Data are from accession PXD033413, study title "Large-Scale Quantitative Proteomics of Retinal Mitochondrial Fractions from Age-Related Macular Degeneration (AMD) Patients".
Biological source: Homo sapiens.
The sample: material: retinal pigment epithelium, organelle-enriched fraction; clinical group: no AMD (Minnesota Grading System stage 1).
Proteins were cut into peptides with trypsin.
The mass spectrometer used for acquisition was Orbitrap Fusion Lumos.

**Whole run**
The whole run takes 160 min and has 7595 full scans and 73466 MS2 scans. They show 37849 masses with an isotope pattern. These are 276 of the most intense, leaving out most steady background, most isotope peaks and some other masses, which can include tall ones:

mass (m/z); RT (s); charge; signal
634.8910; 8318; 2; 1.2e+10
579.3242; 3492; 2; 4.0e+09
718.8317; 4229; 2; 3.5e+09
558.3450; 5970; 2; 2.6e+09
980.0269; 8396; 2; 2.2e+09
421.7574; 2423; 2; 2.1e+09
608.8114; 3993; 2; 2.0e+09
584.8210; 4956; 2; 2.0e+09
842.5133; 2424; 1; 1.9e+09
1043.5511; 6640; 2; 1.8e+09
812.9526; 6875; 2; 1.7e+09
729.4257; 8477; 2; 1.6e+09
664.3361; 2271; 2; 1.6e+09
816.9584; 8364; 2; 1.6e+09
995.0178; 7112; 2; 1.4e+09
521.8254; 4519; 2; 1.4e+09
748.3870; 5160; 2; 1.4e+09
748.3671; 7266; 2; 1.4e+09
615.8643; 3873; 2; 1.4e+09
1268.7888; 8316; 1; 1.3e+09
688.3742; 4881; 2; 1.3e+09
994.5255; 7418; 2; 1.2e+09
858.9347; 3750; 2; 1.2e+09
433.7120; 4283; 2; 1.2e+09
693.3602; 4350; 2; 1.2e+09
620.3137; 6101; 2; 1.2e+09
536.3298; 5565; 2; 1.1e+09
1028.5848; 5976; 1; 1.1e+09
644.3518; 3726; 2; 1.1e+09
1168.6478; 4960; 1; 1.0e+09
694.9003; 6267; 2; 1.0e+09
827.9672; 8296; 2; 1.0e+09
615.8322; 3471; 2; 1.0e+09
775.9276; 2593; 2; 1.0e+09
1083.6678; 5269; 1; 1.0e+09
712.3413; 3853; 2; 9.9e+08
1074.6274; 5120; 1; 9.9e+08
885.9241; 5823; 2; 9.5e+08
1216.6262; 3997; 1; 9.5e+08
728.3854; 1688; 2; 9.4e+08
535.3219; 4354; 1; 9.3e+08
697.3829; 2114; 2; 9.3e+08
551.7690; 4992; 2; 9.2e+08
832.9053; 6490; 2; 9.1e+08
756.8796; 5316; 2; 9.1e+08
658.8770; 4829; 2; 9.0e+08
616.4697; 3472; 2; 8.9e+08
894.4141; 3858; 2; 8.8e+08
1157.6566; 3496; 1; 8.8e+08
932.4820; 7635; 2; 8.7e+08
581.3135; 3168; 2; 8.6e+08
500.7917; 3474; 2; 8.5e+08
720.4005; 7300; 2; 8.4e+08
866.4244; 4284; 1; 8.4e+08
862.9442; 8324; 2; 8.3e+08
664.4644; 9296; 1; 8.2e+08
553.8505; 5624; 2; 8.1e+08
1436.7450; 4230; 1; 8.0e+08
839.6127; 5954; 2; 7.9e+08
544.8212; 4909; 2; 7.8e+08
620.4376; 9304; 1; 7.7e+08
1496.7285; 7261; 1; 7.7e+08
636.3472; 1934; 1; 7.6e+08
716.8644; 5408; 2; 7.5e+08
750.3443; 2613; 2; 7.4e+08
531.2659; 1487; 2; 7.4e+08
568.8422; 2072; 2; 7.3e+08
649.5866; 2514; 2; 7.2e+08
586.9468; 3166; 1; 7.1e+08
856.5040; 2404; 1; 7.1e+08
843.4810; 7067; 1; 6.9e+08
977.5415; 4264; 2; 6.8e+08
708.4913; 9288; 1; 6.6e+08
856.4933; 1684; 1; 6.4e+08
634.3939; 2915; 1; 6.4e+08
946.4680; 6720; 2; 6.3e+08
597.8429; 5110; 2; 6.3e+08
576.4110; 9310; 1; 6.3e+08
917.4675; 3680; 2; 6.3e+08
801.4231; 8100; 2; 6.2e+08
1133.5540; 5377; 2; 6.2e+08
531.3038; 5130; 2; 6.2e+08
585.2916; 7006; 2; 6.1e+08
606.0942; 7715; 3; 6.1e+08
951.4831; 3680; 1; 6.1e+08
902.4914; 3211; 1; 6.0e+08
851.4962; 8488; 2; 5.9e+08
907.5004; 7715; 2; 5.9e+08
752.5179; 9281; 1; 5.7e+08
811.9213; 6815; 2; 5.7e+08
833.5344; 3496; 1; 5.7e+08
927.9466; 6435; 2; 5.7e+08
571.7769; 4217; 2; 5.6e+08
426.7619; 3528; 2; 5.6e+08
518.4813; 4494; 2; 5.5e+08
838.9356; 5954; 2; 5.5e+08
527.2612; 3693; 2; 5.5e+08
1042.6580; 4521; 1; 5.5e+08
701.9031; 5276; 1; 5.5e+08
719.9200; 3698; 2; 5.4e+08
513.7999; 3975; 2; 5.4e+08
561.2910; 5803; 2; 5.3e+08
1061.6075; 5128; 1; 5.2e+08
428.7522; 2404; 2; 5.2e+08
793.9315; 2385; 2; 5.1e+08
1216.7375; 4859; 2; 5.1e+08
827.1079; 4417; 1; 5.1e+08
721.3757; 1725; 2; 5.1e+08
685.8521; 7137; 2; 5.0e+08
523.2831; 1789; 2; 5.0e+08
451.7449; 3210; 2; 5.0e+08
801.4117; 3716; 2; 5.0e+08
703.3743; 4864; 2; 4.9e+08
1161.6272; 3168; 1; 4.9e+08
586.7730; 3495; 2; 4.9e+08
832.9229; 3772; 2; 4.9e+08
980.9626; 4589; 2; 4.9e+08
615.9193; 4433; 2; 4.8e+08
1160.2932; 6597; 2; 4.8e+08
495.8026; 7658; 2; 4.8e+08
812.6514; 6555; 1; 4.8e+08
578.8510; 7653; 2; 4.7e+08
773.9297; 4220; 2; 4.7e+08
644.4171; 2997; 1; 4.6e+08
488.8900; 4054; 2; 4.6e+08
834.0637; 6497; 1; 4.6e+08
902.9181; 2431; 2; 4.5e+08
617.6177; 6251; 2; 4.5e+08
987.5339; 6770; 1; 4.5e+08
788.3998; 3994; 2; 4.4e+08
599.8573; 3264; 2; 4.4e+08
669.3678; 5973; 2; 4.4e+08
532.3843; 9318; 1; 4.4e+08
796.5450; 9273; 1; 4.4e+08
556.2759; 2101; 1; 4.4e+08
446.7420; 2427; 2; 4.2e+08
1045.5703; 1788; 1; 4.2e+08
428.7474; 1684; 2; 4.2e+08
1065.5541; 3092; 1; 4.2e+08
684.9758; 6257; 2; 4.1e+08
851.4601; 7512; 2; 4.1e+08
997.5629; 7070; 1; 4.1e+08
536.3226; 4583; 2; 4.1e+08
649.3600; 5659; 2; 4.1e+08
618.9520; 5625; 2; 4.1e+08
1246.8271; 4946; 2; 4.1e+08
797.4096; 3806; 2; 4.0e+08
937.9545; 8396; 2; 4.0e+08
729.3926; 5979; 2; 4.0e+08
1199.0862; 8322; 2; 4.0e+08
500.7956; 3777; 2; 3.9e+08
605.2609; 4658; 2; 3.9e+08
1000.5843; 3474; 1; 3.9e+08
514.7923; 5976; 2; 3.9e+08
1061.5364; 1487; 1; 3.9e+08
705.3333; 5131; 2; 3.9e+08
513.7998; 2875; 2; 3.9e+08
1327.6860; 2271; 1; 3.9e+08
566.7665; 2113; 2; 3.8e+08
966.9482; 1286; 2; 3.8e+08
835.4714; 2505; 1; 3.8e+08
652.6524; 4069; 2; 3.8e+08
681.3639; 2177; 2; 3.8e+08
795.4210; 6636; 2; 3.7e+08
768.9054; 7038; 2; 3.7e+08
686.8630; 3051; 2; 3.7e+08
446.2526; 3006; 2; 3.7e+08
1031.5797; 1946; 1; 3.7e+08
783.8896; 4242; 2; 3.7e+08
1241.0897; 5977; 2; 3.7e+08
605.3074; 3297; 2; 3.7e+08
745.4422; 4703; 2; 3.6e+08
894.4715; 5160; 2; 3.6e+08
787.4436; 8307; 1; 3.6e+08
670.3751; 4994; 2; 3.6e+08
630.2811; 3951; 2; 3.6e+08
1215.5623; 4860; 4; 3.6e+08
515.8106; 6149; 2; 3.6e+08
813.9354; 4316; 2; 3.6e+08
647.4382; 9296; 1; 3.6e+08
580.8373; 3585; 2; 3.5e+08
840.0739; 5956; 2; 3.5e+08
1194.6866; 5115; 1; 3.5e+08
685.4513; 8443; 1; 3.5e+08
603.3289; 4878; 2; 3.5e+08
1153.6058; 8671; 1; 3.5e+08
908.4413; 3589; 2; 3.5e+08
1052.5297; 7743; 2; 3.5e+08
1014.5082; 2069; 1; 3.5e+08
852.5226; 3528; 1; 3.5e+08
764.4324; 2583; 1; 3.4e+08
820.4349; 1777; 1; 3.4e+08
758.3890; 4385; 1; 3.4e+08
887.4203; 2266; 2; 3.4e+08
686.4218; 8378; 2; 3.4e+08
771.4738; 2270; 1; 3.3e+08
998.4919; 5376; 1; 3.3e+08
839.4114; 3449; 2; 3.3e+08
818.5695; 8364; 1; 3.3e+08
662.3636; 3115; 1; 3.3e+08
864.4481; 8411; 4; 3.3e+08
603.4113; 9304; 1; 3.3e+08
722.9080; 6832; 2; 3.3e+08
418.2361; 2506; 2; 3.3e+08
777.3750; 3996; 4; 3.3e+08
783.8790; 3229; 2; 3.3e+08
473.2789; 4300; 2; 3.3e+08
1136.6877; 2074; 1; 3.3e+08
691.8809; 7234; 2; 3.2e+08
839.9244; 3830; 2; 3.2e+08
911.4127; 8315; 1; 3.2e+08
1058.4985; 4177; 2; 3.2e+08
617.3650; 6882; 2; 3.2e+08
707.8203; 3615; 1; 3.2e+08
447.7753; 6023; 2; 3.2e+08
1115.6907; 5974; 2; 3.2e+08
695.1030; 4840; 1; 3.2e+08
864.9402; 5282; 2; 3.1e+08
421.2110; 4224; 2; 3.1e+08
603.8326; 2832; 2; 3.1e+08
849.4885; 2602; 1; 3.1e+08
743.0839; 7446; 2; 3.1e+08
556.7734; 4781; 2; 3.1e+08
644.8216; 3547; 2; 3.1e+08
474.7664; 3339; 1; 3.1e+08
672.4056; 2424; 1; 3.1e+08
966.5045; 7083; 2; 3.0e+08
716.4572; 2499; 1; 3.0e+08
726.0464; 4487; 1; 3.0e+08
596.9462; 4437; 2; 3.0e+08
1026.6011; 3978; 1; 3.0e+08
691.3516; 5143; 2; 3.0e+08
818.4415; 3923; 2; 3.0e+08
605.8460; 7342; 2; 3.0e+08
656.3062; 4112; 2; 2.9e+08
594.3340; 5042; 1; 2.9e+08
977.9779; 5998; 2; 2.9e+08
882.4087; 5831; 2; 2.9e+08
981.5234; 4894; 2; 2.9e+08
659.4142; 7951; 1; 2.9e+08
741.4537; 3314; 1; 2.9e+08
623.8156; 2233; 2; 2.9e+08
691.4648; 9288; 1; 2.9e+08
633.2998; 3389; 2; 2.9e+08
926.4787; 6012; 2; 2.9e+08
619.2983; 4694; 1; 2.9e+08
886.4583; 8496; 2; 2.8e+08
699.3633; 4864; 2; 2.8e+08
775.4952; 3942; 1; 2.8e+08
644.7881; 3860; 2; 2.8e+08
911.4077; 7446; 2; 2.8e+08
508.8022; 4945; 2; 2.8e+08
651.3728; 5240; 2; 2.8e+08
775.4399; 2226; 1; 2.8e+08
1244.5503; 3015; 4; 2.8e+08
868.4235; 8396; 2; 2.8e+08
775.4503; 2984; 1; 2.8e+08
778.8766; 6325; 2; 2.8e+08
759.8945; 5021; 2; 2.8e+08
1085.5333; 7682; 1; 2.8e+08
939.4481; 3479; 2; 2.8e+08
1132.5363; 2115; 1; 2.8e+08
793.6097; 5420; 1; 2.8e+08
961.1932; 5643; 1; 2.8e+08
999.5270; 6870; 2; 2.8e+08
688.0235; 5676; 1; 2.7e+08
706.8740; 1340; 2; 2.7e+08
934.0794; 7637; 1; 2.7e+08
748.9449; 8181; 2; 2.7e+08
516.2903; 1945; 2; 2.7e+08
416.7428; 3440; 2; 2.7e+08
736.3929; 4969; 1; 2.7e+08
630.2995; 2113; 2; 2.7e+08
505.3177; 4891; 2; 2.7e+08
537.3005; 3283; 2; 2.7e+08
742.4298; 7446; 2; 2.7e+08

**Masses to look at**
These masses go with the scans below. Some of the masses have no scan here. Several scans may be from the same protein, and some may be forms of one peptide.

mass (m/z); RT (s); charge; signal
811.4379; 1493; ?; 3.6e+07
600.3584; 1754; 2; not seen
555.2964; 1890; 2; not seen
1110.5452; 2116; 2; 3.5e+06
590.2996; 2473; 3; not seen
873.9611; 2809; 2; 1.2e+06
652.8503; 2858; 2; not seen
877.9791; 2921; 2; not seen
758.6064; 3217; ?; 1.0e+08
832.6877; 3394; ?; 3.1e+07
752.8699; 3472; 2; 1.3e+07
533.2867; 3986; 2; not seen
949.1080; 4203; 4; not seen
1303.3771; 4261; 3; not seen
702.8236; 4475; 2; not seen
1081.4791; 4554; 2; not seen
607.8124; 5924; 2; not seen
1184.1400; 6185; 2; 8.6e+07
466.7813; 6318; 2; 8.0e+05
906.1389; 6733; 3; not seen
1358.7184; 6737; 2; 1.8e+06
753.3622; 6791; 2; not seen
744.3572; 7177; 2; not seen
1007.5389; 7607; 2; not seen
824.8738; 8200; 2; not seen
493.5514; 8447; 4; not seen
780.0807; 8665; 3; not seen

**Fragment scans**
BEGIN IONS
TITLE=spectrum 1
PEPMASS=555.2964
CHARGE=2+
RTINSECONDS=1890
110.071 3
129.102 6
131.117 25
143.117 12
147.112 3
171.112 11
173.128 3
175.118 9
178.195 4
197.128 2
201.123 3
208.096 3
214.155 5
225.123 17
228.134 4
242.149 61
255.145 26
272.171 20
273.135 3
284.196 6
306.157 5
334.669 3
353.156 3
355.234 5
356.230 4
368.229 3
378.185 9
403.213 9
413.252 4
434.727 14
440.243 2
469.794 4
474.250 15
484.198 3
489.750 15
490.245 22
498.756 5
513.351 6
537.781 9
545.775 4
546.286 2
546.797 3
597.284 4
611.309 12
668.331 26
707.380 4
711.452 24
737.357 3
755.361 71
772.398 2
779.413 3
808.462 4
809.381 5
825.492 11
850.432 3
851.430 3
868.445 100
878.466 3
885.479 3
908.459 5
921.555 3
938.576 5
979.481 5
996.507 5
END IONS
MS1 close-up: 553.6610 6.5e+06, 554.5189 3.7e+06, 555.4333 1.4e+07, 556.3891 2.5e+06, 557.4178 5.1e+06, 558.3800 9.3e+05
Best hit: LQLSGHAMPR (prob. 99%)
Peak assignments: 110.07 = Imm-H; 173.13 = internal-LS-CO; 175.12 = y1; 201.12 = internal-LS; 214.16 = a2; 225.12 = b2-NH3; 242.15 = b2; 255.15 = y2-NH3; 272.17 = y2; 306.16 = y5^2+; 334.67 = y6^2+; 353.16 = internal-SGHA; 355.23 = b3; 378.19 = y7^2+; 403.21 = y3; 434.73 = y8^2+; 474.25 = y4; 489.75 = y9-H2O^2+; 490.25 = y9-NH3^2+; 498.76 = y9^2+; 611.31 = y5; 668.33 = y6; 707.38 = b7; 737.36 = y7-H2O; 755.36 = y7; 850.43 = y8-H2O; 851.43 = y8-H2O 13C; 868.45 = y8; 979.48 = y9-NH3; 996.51 = y9

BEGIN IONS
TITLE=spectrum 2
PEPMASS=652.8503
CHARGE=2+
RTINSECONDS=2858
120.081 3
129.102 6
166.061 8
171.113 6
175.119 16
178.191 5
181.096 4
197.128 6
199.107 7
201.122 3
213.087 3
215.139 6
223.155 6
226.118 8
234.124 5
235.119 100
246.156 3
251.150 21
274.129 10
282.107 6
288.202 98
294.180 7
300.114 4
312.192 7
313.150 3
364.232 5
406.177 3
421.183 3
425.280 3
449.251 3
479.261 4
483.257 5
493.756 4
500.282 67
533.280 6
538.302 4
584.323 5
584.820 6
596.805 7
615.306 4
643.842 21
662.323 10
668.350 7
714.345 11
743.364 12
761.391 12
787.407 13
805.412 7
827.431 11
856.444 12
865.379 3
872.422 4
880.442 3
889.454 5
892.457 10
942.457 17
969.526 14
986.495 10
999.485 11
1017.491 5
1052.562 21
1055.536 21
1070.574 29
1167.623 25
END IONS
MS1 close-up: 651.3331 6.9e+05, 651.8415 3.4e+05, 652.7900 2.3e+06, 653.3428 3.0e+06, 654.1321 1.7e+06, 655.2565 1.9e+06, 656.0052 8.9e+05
Best hit: HPTLLQDPDLR (prob. 99%)
Peak assignments: 171.11 = internal-PT-CO; 175.12 = y1; 181.10 = internal-PT-H2O; 197.13 = internal-TL-H2O; 199.11 = internal-PT; 213.09 = internal-DP; 215.14 = internal-TL; 235.12 = b2; 288.20 = y2; 294.18 = internal-PTL-H2O; 312.19 = internal-PTL; 449.25 = b4; 483.26 = y4-NH3; 500.28 = y4; 584.32 = y10^2+; 584.82 = y10^2+ 13C; 615.31 = y5; 643.84 = precursor-H2O^2+; 743.36 = y6; 787.41 = b7-H2O; 805.41 = b7; 856.44 = y7; 969.53 = y8; 999.49 = b9-H2O; 1017.49 = b9; 1052.56 = y9-H2O; 1070.57 = y9; 1167.62 = y10

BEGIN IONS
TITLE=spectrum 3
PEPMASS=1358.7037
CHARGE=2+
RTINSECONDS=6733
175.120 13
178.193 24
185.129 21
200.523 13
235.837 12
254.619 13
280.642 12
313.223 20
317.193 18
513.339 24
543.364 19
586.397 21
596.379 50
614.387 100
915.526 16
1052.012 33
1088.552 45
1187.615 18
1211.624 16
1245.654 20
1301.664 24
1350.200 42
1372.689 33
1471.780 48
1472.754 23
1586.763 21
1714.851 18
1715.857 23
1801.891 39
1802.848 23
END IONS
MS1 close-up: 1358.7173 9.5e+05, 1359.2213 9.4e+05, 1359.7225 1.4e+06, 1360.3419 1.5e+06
Best hit: KLASLTPGFSGADVANVC[+57.0215]NEAALIAAR (prob. 99%)
Peak assignments: 175.12 = y1; 185.13 = internal-LA; 313.22 = b3; 317.19 = y3; 513.34 = b5; 543.36 = y5; 586.40 = a6; 596.38 = b6-H2O; 614.39 = b6; 915.53 = b9; 1052.01 = b21^2+; 1088.55 = y10; 1187.62 = y11; 1245.65 = b13; 1301.66 = y12; 1350.20 = precursor-NH3^2+; 1372.69 = y13; 1471.78 = y14; 1714.85 = y17; 1715.86 = y17 13C; 1801.89 = y18

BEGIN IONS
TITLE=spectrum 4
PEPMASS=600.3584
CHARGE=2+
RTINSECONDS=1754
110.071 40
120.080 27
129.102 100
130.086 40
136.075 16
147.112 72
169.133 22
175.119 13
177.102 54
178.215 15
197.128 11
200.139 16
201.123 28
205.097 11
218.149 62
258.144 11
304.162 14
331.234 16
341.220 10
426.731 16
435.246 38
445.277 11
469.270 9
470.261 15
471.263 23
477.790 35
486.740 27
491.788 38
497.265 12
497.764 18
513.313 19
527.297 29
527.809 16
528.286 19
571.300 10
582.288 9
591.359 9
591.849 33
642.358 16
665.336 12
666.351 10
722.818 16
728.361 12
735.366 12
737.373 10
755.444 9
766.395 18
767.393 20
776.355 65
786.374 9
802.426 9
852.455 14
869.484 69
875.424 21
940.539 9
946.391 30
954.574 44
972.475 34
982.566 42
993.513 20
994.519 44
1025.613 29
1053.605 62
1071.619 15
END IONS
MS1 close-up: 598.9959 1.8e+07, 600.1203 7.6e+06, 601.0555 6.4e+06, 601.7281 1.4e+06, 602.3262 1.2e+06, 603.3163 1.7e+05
Best hit: KLRDEINLAK (prob. 99%)
Peak assignments: 129.10 = y1-H2O; 130.09 = y1-NH3; 147.11 = y1; 200.14 = y2-H2O; 201.12 = y2-NH3; 218.15 = y2; 331.23 = y3; 341.22 = internal-INL; 426.73 = b7-NH3^2+; 435.25 = b7^2+; 445.28 = y4; 470.26 = internal-EINL; 471.26 = y8-NH3^2+; 491.79 = b8^2+; 513.31 = b4; 591.36 = precursor-H2O^2+; 591.85 = precursor-NH3^2+; 642.36 = b5; 755.44 = b6; 802.43 = y7; 852.46 = b7-NH3; 869.48 = b7; 954.57 = a8; 982.57 = b8; 1025.61 = a9; 1053.61 = b9; 1071.62 = y9

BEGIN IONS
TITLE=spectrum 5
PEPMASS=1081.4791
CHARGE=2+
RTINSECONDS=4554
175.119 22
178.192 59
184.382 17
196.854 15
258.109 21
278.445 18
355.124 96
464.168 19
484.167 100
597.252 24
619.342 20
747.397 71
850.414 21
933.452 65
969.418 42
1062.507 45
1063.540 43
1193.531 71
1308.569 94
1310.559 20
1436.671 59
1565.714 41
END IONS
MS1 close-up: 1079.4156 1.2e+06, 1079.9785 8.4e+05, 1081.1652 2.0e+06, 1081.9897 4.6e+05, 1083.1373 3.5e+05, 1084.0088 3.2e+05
Best hit: [-17.0265]-QDQELEKDMEADQTTLER (prob. 99%)
Peak assignments: 175.12 = y1; 258.11 = internal-QE; 355.12 = b3; 484.17 = b4; 597.25 = b5; 619.34 = y5; 747.40 = y6; 969.42 = b8; 1062.51 = y9; 1308.57 = y11; 1436.67 = y12; 1565.71 = y13

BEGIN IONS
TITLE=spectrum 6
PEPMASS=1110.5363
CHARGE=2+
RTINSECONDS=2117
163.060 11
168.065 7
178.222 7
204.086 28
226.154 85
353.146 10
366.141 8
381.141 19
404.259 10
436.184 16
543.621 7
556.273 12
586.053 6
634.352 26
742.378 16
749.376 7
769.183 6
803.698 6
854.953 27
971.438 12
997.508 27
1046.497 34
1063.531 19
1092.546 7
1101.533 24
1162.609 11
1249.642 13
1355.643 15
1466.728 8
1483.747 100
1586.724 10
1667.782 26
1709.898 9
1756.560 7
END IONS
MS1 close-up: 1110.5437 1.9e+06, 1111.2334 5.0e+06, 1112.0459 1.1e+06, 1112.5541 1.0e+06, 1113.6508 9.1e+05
Best hit: [-17.0265]-QDGPMPKPHSVSLNDTETRK (prob. 99%)
Peak assignments: 226.15 = internal-PK; 353.15 = a4; 381.14 = b4; 404.26 = y3; 634.35 = y5; 742.38 = y13^2+; 749.38 = y6; 854.95 = y15^2+; 971.44 = b9; 997.51 = y18^2+; 1046.50 = y9-NH3; 1063.53 = y9; 1101.53 = precursor-H2O^2+; 1162.61 = y10; 1249.64 = y11; 1466.73 = y13-NH3; 1483.75 = y13; 1586.72 = b15

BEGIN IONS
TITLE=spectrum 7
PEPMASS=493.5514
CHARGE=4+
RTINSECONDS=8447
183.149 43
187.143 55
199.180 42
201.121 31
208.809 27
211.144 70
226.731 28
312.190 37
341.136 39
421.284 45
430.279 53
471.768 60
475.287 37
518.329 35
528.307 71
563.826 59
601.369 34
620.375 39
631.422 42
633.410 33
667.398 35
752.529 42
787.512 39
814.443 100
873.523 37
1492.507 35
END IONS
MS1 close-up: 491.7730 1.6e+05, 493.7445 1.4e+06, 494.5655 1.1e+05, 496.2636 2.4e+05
Best hit: LPPLPLTLALGAFLNHRK (prob. 99%)
Peak assignments: 183.15 = a2; 211.14 = b2; 312.19 = internal-PLT; 421.28 = b4; 471.77 = y8^2+; 518.33 = b5; 528.31 = y9^2+; 563.83 = y10^2+; 620.38 = y11^2+; 631.42 = b6; 667.40 = y5

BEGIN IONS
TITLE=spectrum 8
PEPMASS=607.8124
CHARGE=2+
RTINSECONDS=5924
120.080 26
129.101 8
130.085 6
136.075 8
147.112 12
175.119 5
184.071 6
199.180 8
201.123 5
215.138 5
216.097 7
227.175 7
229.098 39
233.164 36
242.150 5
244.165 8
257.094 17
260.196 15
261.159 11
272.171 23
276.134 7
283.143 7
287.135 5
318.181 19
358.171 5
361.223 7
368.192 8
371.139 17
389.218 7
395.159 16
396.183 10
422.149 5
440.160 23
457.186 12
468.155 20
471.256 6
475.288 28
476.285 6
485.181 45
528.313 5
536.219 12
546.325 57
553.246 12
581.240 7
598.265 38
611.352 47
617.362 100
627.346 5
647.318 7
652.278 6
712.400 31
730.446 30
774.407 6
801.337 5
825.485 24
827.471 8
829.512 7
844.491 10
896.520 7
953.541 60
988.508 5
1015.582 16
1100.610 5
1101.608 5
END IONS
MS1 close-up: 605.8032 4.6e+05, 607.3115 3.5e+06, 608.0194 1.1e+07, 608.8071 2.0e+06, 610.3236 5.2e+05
Best hit: C[+57.0215]LN[-17.0265]NLAASQLK (prob. 65%)
Peak assignments: 129.10 = y1-H2O; 130.09 = y1-NH3; 147.11 = y1; 216.10 = internal-SQ; 242.15 = internal-QL; 260.20 = y2; 287.14 = internal-ASQ; 358.17 = internal-AASQ; 371.14 = b3; 457.19 = a4; 468.16 = b4-NH3; 471.26 = y9^2+; 475.29 = y4; 485.18 = b4; 528.31 = y5-H2O; 546.33 = y5; 581.24 = b5-NH3; 598.27 = b5; 617.36 = y6; 652.28 = b6-NH3; 730.45 = y7; 844.49 = y8

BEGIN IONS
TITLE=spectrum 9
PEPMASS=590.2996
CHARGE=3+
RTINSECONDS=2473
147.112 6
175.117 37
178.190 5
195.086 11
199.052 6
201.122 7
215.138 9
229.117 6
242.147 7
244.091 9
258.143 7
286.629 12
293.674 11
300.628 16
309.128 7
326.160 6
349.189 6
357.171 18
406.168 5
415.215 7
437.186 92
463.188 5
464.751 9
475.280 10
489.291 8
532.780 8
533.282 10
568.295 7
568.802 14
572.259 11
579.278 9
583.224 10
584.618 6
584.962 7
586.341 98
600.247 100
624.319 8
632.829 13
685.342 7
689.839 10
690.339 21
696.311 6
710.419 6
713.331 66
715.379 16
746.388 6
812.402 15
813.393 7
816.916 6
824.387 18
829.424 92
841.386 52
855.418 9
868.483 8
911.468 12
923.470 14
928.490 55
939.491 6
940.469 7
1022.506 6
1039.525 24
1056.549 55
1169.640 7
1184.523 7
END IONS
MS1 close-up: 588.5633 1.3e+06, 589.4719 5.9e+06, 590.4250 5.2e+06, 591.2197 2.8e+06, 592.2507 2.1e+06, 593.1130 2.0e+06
Best hit: HGNQYIQVNEPWKR (prob. 99%)
Peak assignments: 175.12 = y1; 195.09 = b2; 242.15 = internal-IQ; 244.09 = internal-NE; 293.67 = y4^2+; 300.63 = b5^2+; 309.13 = b3; 349.19 = y5-H2O^2+; 357.17 = b6^2+; 406.17 = internal-NQY; 415.22 = y6^2+; 437.19 = b4; 463.19 = internal-GNQY; 464.75 = y7^2+; 489.29 = y3; 583.22 = b5-NH3; 584.62 = precursor-NH3^3+; 586.34 = y4; 600.25 = b5; 696.31 = b6-NH3; 713.33 = b6; 715.38 = y5; 812.40 = y6-NH3; 813.39 = a7; 829.42 = y6; 841.39 = b7; 911.47 = y7-NH3; 928.49 = y7; 1039.53 = y8-NH3; 1056.55 = y8; 1169.64 = y9

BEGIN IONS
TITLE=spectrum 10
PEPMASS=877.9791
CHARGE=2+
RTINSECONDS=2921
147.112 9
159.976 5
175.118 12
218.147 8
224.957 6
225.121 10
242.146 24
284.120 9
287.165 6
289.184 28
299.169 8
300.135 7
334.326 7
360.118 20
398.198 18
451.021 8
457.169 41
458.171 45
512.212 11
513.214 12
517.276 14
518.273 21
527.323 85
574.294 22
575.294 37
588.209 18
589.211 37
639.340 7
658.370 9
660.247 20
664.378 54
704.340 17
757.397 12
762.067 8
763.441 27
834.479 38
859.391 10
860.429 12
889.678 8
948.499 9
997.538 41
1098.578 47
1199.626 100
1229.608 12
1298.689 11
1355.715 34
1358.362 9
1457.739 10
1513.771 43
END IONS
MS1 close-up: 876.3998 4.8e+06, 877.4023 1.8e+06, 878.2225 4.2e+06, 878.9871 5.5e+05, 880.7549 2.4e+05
Best hit: LQGTGVTTYAVHPGVVR (prob. 90%)
Peak assignments: 175.12 = y1; 225.12 = b2-NH3; 242.15 = b2; 299.17 = b3; 527.32 = y5; 639.34 = b7-H2O; 664.38 = y6; 757.40 = y15^2+; 763.44 = y7; 834.48 = y8; 997.54 = y9; 1098.58 = y10; 1199.63 = y11; 1298.69 = y12; 1355.72 = y13; 1513.77 = y15

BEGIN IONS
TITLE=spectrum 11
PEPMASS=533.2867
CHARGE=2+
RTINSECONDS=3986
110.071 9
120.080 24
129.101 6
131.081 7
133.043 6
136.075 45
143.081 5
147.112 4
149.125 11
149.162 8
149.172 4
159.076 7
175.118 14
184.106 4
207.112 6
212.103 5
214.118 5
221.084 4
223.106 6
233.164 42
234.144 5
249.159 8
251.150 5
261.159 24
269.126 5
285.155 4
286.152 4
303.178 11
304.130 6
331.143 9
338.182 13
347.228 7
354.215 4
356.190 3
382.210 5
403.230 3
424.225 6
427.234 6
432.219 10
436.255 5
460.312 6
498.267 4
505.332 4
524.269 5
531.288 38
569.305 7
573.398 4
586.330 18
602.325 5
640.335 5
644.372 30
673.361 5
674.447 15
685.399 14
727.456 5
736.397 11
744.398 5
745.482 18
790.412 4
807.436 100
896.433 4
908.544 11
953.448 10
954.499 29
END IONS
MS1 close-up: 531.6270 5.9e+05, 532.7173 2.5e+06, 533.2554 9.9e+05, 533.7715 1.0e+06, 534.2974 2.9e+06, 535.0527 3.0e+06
Best hit: AAAAAAAAAAAPPA (prob. 75%)
Peak assignments: 143.08 = b2; 214.12 = b3; 285.16 = b4; 338.18 = b5-H2O; 356.19 = b5; 427.23 = b6; 498.27 = b7; 569.31 = b8; 640.34 = b9

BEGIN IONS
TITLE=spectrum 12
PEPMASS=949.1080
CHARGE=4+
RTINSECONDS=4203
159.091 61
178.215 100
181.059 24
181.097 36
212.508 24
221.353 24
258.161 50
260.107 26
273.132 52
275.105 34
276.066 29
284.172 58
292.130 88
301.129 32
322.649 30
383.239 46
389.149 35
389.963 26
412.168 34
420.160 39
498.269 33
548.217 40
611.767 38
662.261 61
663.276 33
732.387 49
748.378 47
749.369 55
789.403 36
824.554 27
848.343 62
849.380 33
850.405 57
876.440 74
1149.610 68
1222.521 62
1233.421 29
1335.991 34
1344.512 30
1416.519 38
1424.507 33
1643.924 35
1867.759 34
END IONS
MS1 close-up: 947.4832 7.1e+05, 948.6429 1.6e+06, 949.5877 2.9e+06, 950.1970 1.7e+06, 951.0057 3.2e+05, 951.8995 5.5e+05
Best hit: C[+39.9949]IYQNWVC[+57.0215]DGEDDC[+57.0215]KDNGDEDGC[+57.0215]ESGPHDVHK (prob. 40%)
Peak assignments: 159.09 = Imm-W; 284.17 = y2; 383.24 = y3; 420.16 = b3; 498.27 = y4; 548.22 = b4; 611.77 = y11^2+; 662.26 = b5; 732.39 = y6; 789.40 = y7; 848.34 = b6; 876.44 = y8; 1222.52 = y11

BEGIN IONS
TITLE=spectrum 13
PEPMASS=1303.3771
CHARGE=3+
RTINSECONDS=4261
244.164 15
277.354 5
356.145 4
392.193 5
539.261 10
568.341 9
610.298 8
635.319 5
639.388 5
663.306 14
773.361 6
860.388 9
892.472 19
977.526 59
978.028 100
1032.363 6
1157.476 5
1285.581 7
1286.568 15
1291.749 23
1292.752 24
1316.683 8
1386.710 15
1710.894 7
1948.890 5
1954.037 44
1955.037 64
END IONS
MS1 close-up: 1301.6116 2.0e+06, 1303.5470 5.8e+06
Best hit: RIM[+15.9949]ESRILTFLETYLASGHQKPLPTVPGGLSPVQR (prob. 60%)
Peak assignments: 977.53 = b16^2+; 978.03 = y19^2+; 1954.04 = b16; 1955.04 = b16 13C

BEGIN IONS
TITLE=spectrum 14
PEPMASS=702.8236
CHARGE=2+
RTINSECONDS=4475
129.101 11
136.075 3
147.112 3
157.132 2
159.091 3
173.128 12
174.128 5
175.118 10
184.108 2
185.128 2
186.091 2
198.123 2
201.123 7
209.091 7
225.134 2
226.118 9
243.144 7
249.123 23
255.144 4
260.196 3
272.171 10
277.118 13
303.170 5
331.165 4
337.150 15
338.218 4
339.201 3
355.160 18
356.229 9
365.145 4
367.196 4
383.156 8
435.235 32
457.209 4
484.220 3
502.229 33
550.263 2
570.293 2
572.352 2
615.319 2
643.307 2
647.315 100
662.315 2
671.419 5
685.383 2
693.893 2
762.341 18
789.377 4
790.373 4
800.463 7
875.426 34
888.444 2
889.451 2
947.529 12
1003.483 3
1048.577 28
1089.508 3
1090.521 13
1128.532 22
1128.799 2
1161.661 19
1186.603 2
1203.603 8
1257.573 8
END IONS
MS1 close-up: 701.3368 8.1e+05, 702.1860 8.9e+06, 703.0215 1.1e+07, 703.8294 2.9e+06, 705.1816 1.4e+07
Best hit: FED[-18.0106]GVLDPDYPR (prob. 85%)
Peak assignments: 136.08 = Imm-Y; 175.12 = y1; 249.12 = a2; 255.14 = y2-NH3; 272.17 = y2; 277.12 = b2; 367.20 = internal-D[-18.0106]GVL; 383.16 = internal-ED[-18.0106]GV; 435.24 = y3; 550.26 = y4; 643.31 = b6; 647.32 = y5; 762.34 = y6; 875.43 = y7; 1128.53 = y10; 1257.57 = y11

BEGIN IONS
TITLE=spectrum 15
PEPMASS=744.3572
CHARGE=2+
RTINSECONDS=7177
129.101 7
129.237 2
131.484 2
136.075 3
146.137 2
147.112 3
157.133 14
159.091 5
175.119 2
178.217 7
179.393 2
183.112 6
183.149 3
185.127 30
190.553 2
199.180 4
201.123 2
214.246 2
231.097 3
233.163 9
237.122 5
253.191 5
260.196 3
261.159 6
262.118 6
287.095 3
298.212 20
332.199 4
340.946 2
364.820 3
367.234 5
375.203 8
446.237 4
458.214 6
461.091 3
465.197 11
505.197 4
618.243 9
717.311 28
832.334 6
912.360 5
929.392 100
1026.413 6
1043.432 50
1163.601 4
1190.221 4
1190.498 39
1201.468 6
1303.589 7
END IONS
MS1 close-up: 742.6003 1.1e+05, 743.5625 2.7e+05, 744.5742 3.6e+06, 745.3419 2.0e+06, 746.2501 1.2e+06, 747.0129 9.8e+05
Best hit: LALFNPDVC[+57.0215]WD[-18.0106]R (prob. 85%)
Peak assignments: 157.13 = a2; 159.09 = Imm-W; 175.12 = y1; 185.13 = b2; 233.16 = internal-LF-CO; 261.16 = internal-LF; 262.12 = internal-FN; 298.21 = b3; 375.20 = internal-LFN; 446.24 = internal-ALFN; 458.21 = y3; 465.20 = y7^2+; 618.24 = y4; 717.31 = y5; 832.33 = y6; 912.36 = y7-NH3; 929.39 = y7; 1026.41 = y8-NH3; 1043.43 = y8; 1190.50 = y9; 1303.59 = y10

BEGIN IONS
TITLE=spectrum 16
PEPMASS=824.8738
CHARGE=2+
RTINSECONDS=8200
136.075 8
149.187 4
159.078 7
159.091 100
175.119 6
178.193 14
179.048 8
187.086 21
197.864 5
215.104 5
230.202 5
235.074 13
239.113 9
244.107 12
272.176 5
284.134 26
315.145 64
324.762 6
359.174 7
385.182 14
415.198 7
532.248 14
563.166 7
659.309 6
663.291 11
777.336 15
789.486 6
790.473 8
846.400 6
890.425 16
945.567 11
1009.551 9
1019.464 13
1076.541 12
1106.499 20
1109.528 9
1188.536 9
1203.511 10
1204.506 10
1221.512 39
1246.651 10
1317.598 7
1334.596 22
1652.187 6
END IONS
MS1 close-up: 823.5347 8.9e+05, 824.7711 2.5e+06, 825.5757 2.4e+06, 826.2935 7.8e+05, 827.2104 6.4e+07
Best hit: AGWLDSELNMFTHQ (prob. 99%)
Peak assignments: 159.09 = Imm-W; 239.11 = internal-TH; 244.11 = internal-GW; 284.13 = y2; 315.15 = b3; 359.17 = internal-LNM; 385.18 = y3; 415.20 = internal-WLD; 532.25 = y4; 663.29 = y5; 777.34 = y6; 890.43 = y7; 1019.46 = y8; 1106.50 = y9; 1203.51 = y10-H2O; 1204.51 = y10-NH3; 1221.51 = y10; 1317.60 = y11-NH3; 1334.60 = y11

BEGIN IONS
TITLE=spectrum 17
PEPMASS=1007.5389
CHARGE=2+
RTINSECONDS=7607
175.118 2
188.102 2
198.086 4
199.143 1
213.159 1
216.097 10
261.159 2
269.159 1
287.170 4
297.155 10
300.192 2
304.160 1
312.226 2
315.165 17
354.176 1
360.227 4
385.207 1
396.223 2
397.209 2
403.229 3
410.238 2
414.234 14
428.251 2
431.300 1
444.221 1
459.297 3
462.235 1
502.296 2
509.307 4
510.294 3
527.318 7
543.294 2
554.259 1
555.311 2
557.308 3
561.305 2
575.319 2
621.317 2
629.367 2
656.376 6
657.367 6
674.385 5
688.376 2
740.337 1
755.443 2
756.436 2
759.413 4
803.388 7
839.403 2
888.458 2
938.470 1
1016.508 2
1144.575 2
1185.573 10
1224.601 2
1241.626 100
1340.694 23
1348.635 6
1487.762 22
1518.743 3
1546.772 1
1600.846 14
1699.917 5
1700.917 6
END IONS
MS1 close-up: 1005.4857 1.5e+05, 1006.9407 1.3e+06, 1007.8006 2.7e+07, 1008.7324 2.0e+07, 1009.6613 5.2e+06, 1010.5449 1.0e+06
Best hit: NTVVLFVPQQEAWVVER (prob. 99%)
Peak assignments: 175.12 = y1; 188.10 = a2; 198.09 = b2-H2O; 199.14 = internal-VV; 213.16 = internal-VL; 216.10 = b2; 261.16 = internal-LF; 287.17 = a3; 297.16 = b3-H2O; 300.19 = internal-TVV; 304.16 = y2; 312.23 = internal-VVL; 315.17 = b3; 354.18 = internal-PQQ; 360.23 = internal-VLF; 396.22 = b4-H2O; 397.21 = b4-NH3; 403.23 = y3; 414.23 = b4; 459.30 = internal-VVLF; 502.30 = y4; 509.31 = b5-H2O; 510.29 = b5-NH3; 527.32 = b5; 554.26 = internal-PQQEA; 621.32 = y10^2+; 656.38 = b6-H2O; 674.39 = b6; 688.38 = y5; 740.34 = internal-PQQEAW; 755.44 = b7-H2O; 759.41 = y6; 888.46 = y7; 1016.51 = y8; 1144.58 = y9; 1224.60 = y10-NH3; 1241.63 = y10; 1340.69 = y11; 1487.76 = y12; 1600.85 = y13; 1699.92 = y14; 1700.92 = y14 13C

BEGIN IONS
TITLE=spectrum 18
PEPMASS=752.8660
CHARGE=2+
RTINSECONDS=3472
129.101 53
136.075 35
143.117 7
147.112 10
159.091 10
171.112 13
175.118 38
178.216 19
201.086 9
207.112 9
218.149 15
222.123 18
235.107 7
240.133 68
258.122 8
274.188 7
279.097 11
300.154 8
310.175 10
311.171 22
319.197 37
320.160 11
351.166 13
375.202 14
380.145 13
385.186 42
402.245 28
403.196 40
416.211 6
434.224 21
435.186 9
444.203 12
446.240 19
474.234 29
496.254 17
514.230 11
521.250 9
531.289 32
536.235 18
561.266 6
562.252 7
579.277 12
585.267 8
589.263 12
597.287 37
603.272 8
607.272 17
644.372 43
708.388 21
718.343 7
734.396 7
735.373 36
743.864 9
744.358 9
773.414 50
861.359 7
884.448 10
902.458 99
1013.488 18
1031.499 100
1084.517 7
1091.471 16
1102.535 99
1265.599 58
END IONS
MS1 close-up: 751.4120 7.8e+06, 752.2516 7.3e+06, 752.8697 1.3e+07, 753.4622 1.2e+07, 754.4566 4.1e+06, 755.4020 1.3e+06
Best hit: [-17.0265]-QKYAEEELEQVR (prob. 99%)
Peak assignments: 136.08 = Imm-Y; 175.12 = y1; 201.09 = internal-AE; 207.11 = internal-YA-CO; 222.12 = b2-H2O; 235.11 = internal-YA; 240.13 = b2; 274.19 = y2; 375.20 = a3; 385.19 = b3-H2O; 402.25 = y3; 403.20 = b3; 446.24 = a4; 474.23 = b4; 531.29 = y4; 585.27 = b5-H2O; 603.27 = b5; 607.27 = b10-H2O^2+; 644.37 = y5; 743.86 = precursor-H2O^2+; 744.36 = precursor-NH3^2+; 773.41 = y6; 861.36 = b7; 884.45 = y7-H2O; 902.46 = y7; 1013.49 = y8-H2O; 1031.50 = y8; 1084.52 = y9-H2O; 1102.54 = y9; 1265.60 = y10

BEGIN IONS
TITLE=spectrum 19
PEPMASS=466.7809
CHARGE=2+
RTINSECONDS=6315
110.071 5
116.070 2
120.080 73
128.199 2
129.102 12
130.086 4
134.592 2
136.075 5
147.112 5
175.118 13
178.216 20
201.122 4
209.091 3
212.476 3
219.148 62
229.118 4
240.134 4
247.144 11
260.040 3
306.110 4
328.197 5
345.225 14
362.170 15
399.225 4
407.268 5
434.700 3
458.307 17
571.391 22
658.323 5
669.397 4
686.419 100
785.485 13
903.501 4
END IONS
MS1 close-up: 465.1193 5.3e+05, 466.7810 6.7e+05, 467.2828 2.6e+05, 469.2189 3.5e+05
Best hit: FVDILGLR (prob. 90%)
Peak assignments: 120.08 = Imm-F; 175.12 = y1; 201.12 = internal-DI-CO; 219.15 = a2; 229.12 = internal-DI; 247.14 = b2; 328.20 = y3-NH3; 345.23 = y3; 362.17 = b3; 399.23 = internal-DILG; 458.31 = y4; 571.39 = y5; 669.40 = y6-NH3; 686.42 = y6; 785.49 = y7

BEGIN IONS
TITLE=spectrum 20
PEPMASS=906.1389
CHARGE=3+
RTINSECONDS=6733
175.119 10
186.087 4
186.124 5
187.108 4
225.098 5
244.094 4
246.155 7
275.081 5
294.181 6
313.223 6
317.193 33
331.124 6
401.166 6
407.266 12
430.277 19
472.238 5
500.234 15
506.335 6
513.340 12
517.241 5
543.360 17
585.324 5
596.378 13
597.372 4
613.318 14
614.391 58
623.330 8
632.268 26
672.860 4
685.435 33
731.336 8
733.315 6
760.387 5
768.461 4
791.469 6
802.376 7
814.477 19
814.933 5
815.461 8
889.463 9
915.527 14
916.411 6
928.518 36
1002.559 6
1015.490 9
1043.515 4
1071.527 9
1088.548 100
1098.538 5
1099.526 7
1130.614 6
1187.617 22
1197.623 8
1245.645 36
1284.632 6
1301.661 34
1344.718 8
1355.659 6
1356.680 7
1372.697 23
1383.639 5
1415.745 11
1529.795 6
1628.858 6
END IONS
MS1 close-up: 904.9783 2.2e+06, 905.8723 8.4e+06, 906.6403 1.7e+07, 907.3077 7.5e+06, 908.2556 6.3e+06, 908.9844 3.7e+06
The same neutral mass as scan 3, in a different charge state and at about the same time. Shared peaks include that scan's b13, y1, y3, y5, y10, y11, y12 and y13.
Best hit: KLASLTPGFSGADVANVC[+57.0215]NEAALIAAR (prob. 99%)
Peak assignments: 175.12 = y1; 186.09 = internal-AN; 244.09 = internal-NE; 246.16 = y2; 275.08 = internal-C[+57.0215]N; 313.22 = b3; 317.19 = y3; 331.12 = internal-SGAD; 430.28 = y4; 513.34 = b5; 517.24 = internal-PGFSGA; 543.36 = y5; 596.38 = b6-H2O; 614.39 = b6; 623.33 = b13^2+; 672.86 = b14^2+; 685.44 = y7; 768.46 = b8; 814.48 = y8; 814.93 = b17^2+; 915.53 = b9; 928.52 = y9; 1002.56 = b10; 1071.53 = y10-NH3; 1088.55 = y10; 1130.61 = b12; 1187.62 = y11; 1245.65 = b13; 1284.63 = y12-NH3; 1301.66 = y12; 1344.72 = b14; 1355.66 = y13-NH3; 1372.70 = y13; 1415.75 = b15; 1529.80 = b16; 1628.86 = b17

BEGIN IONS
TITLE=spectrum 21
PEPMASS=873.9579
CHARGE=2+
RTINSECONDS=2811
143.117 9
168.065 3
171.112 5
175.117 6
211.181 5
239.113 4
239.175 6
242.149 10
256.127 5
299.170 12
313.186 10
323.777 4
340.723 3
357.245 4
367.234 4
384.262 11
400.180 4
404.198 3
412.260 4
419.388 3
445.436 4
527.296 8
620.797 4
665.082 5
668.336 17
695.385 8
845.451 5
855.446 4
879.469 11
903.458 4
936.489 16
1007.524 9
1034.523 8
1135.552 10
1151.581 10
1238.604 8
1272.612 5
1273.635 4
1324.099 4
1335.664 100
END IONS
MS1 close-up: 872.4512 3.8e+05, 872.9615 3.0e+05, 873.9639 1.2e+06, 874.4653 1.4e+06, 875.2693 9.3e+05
Best hit: AVAGLPSGSAGPSPAPSPAR (prob. 99%)
Peak assignments: 143.12 = a2; 171.11 = b2; 175.12 = y1; 242.15 = b3; 256.13 = internal-SPA; 299.17 = b4; 384.26 = a5; 400.18 = internal-PSGSA; 412.26 = b5; 527.30 = y5; 668.34 = y15^2+; 695.39 = y7; 879.47 = y9; 936.49 = y10; 1007.52 = y11; 1034.52 = b13-H2O; 1151.58 = y13; 1238.60 = y14; 1335.66 = y15

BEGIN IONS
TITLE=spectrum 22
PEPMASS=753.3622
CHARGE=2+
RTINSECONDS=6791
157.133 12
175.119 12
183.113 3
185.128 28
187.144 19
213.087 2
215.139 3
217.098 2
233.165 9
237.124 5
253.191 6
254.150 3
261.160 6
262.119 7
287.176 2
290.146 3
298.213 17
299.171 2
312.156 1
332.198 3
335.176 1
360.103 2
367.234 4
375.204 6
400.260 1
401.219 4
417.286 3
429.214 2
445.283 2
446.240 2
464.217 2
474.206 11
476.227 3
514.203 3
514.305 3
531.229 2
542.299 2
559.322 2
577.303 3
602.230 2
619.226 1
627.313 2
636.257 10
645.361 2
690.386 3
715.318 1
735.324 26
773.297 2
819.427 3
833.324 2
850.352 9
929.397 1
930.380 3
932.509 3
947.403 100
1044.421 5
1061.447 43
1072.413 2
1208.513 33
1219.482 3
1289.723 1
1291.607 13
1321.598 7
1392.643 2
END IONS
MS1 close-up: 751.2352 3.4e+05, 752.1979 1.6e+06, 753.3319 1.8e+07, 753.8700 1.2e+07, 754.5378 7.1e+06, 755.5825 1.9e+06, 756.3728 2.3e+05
Relative to scan 15, the neutral mass is about 18.01 Da heavier. Recurring here: that scan's b2, b3 and y1. Shifted by that mass: that scan's y3 to 476.23, y4 to 636.26, y5 to 735.32, y6 to 850.35, y7 to 947.40.
Best hit: LALFNPDVC[+57.0215]WDR (prob. 99%)
Peak assignments: 157.13 = a2; 175.12 = y1; 185.13 = b2; 213.09 = internal-PD; 233.17 = internal-LF-CO; 261.16 = internal-LF; 262.12 = internal-FN; 290.15 = y2; 298.21 = b3; 312.16 = internal-PDV; 332.20 = internal-ALF; 375.20 = internal-LFN; 417.29 = a4; 445.28 = b4; 446.24 = internal-ALFN; 474.21 = y7^2+; 476.23 = y3; 531.23 = y8^2+; 542.30 = b5-NH3; 559.32 = b5; 619.23 = y4-NH3; 636.26 = y4; 735.32 = y5; 773.30 = internal-PDVC[+57.0215]WD; 833.32 = y6-NH3; 850.35 = y6; 929.40 = y7-H2O; 930.38 = y7-NH3; 947.40 = y7; 1044.42 = y8-NH3; 1061.45 = y8; 1208.51 = y9; 1321.60 = y10; 1392.64 = y11

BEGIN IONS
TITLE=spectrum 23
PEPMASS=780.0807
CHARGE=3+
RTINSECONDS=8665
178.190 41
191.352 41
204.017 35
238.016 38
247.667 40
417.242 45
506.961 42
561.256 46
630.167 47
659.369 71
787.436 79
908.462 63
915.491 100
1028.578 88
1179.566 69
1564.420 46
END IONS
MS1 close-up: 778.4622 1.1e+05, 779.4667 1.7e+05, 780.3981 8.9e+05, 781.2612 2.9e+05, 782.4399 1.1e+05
Best hit: PLTPLQEEMASLLQQIEIER (prob. 90%)
Peak assignments: 417.24 = y3; 659.37 = y5; 787.44 = y6; 908.46 = b8; 915.49 = y7; 1028.58 = y8; 1179.57 = b11-H2O

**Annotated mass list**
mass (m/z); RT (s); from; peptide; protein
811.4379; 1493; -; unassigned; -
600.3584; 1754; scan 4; KLRDEINLAK; STIM1
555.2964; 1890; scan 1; LQLSGHAMPR; STIM1
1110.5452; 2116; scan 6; [-17.0265]-QDGPMPKPHSVSLNDTETRK; VAPA
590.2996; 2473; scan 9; HGNQYIQVNEPWKR; MARS1
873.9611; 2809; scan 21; AVAGLPSGSAGPSPAPSPAR; CASKIN1
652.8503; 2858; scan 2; HPTLLQDPDLR; SNX2
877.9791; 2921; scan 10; LQGTGVTTYAVHPGVVR; RDH12
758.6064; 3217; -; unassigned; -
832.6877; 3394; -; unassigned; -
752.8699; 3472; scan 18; [-17.0265]-QKYAEEELEQVR; STIM1
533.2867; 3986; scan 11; AAAAAAAAAAAPPA (uncertain); CASKIN1 (or a close relative), if the peptide is right
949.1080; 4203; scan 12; C[+39.9949]IYQNWVC[+57.0215]DGEDDC[+57.0215]KDNGDEDGC[+57.0215]ESGPHDVHK (only a guess); LRP2, if the peptide is right
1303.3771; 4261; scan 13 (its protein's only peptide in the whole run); RIM[+15.9949]ESRILTFLETYLASGHQKPLPTVPGGLSPVQR (uncertain); TCP11L1, if the peptide is right (rests on one peptide)
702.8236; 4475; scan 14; FED[-18.0106]GVLDPDYPR; VTN
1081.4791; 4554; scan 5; [-17.0265]-QDQELEKDMEADQTTLER; ABCC9
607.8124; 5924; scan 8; C[+57.0215]LN[-17.0265]NLAASQLK (uncertain); FKBP8, if the peptide is right
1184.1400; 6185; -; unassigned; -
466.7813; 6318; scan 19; FVDILGLR; -
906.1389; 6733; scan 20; KLASLTPGFSGADVANVC[+57.0215]NEAALIAAR; AFG3L2
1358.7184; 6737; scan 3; KLASLTPGFSGADVANVC[+57.0215]NEAALIAAR; AFG3L2
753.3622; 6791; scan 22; LALFNPDVC[+57.0215]WDR; NDUFA4
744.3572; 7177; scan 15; LALFNPDVC[+57.0215]WD[-18.0106]R; NDUFA4
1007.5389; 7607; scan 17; NTVVLFVPQQEAWVVER; STOML2
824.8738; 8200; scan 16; AGWLDSELNMFTHQ; MFN2
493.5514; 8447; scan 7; LPPLPLTLALGAFLNHRK; TOMM40
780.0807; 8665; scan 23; PLTPLQEEMASLLQQIEIER; MRPL46

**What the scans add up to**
- Scans 1, 4 and 18: 3 peptides of Stromal interaction molecule 1 (STIM1, Q13586). These scans cover residues 157-166, 285-294 and 314-325 of its 685 residues.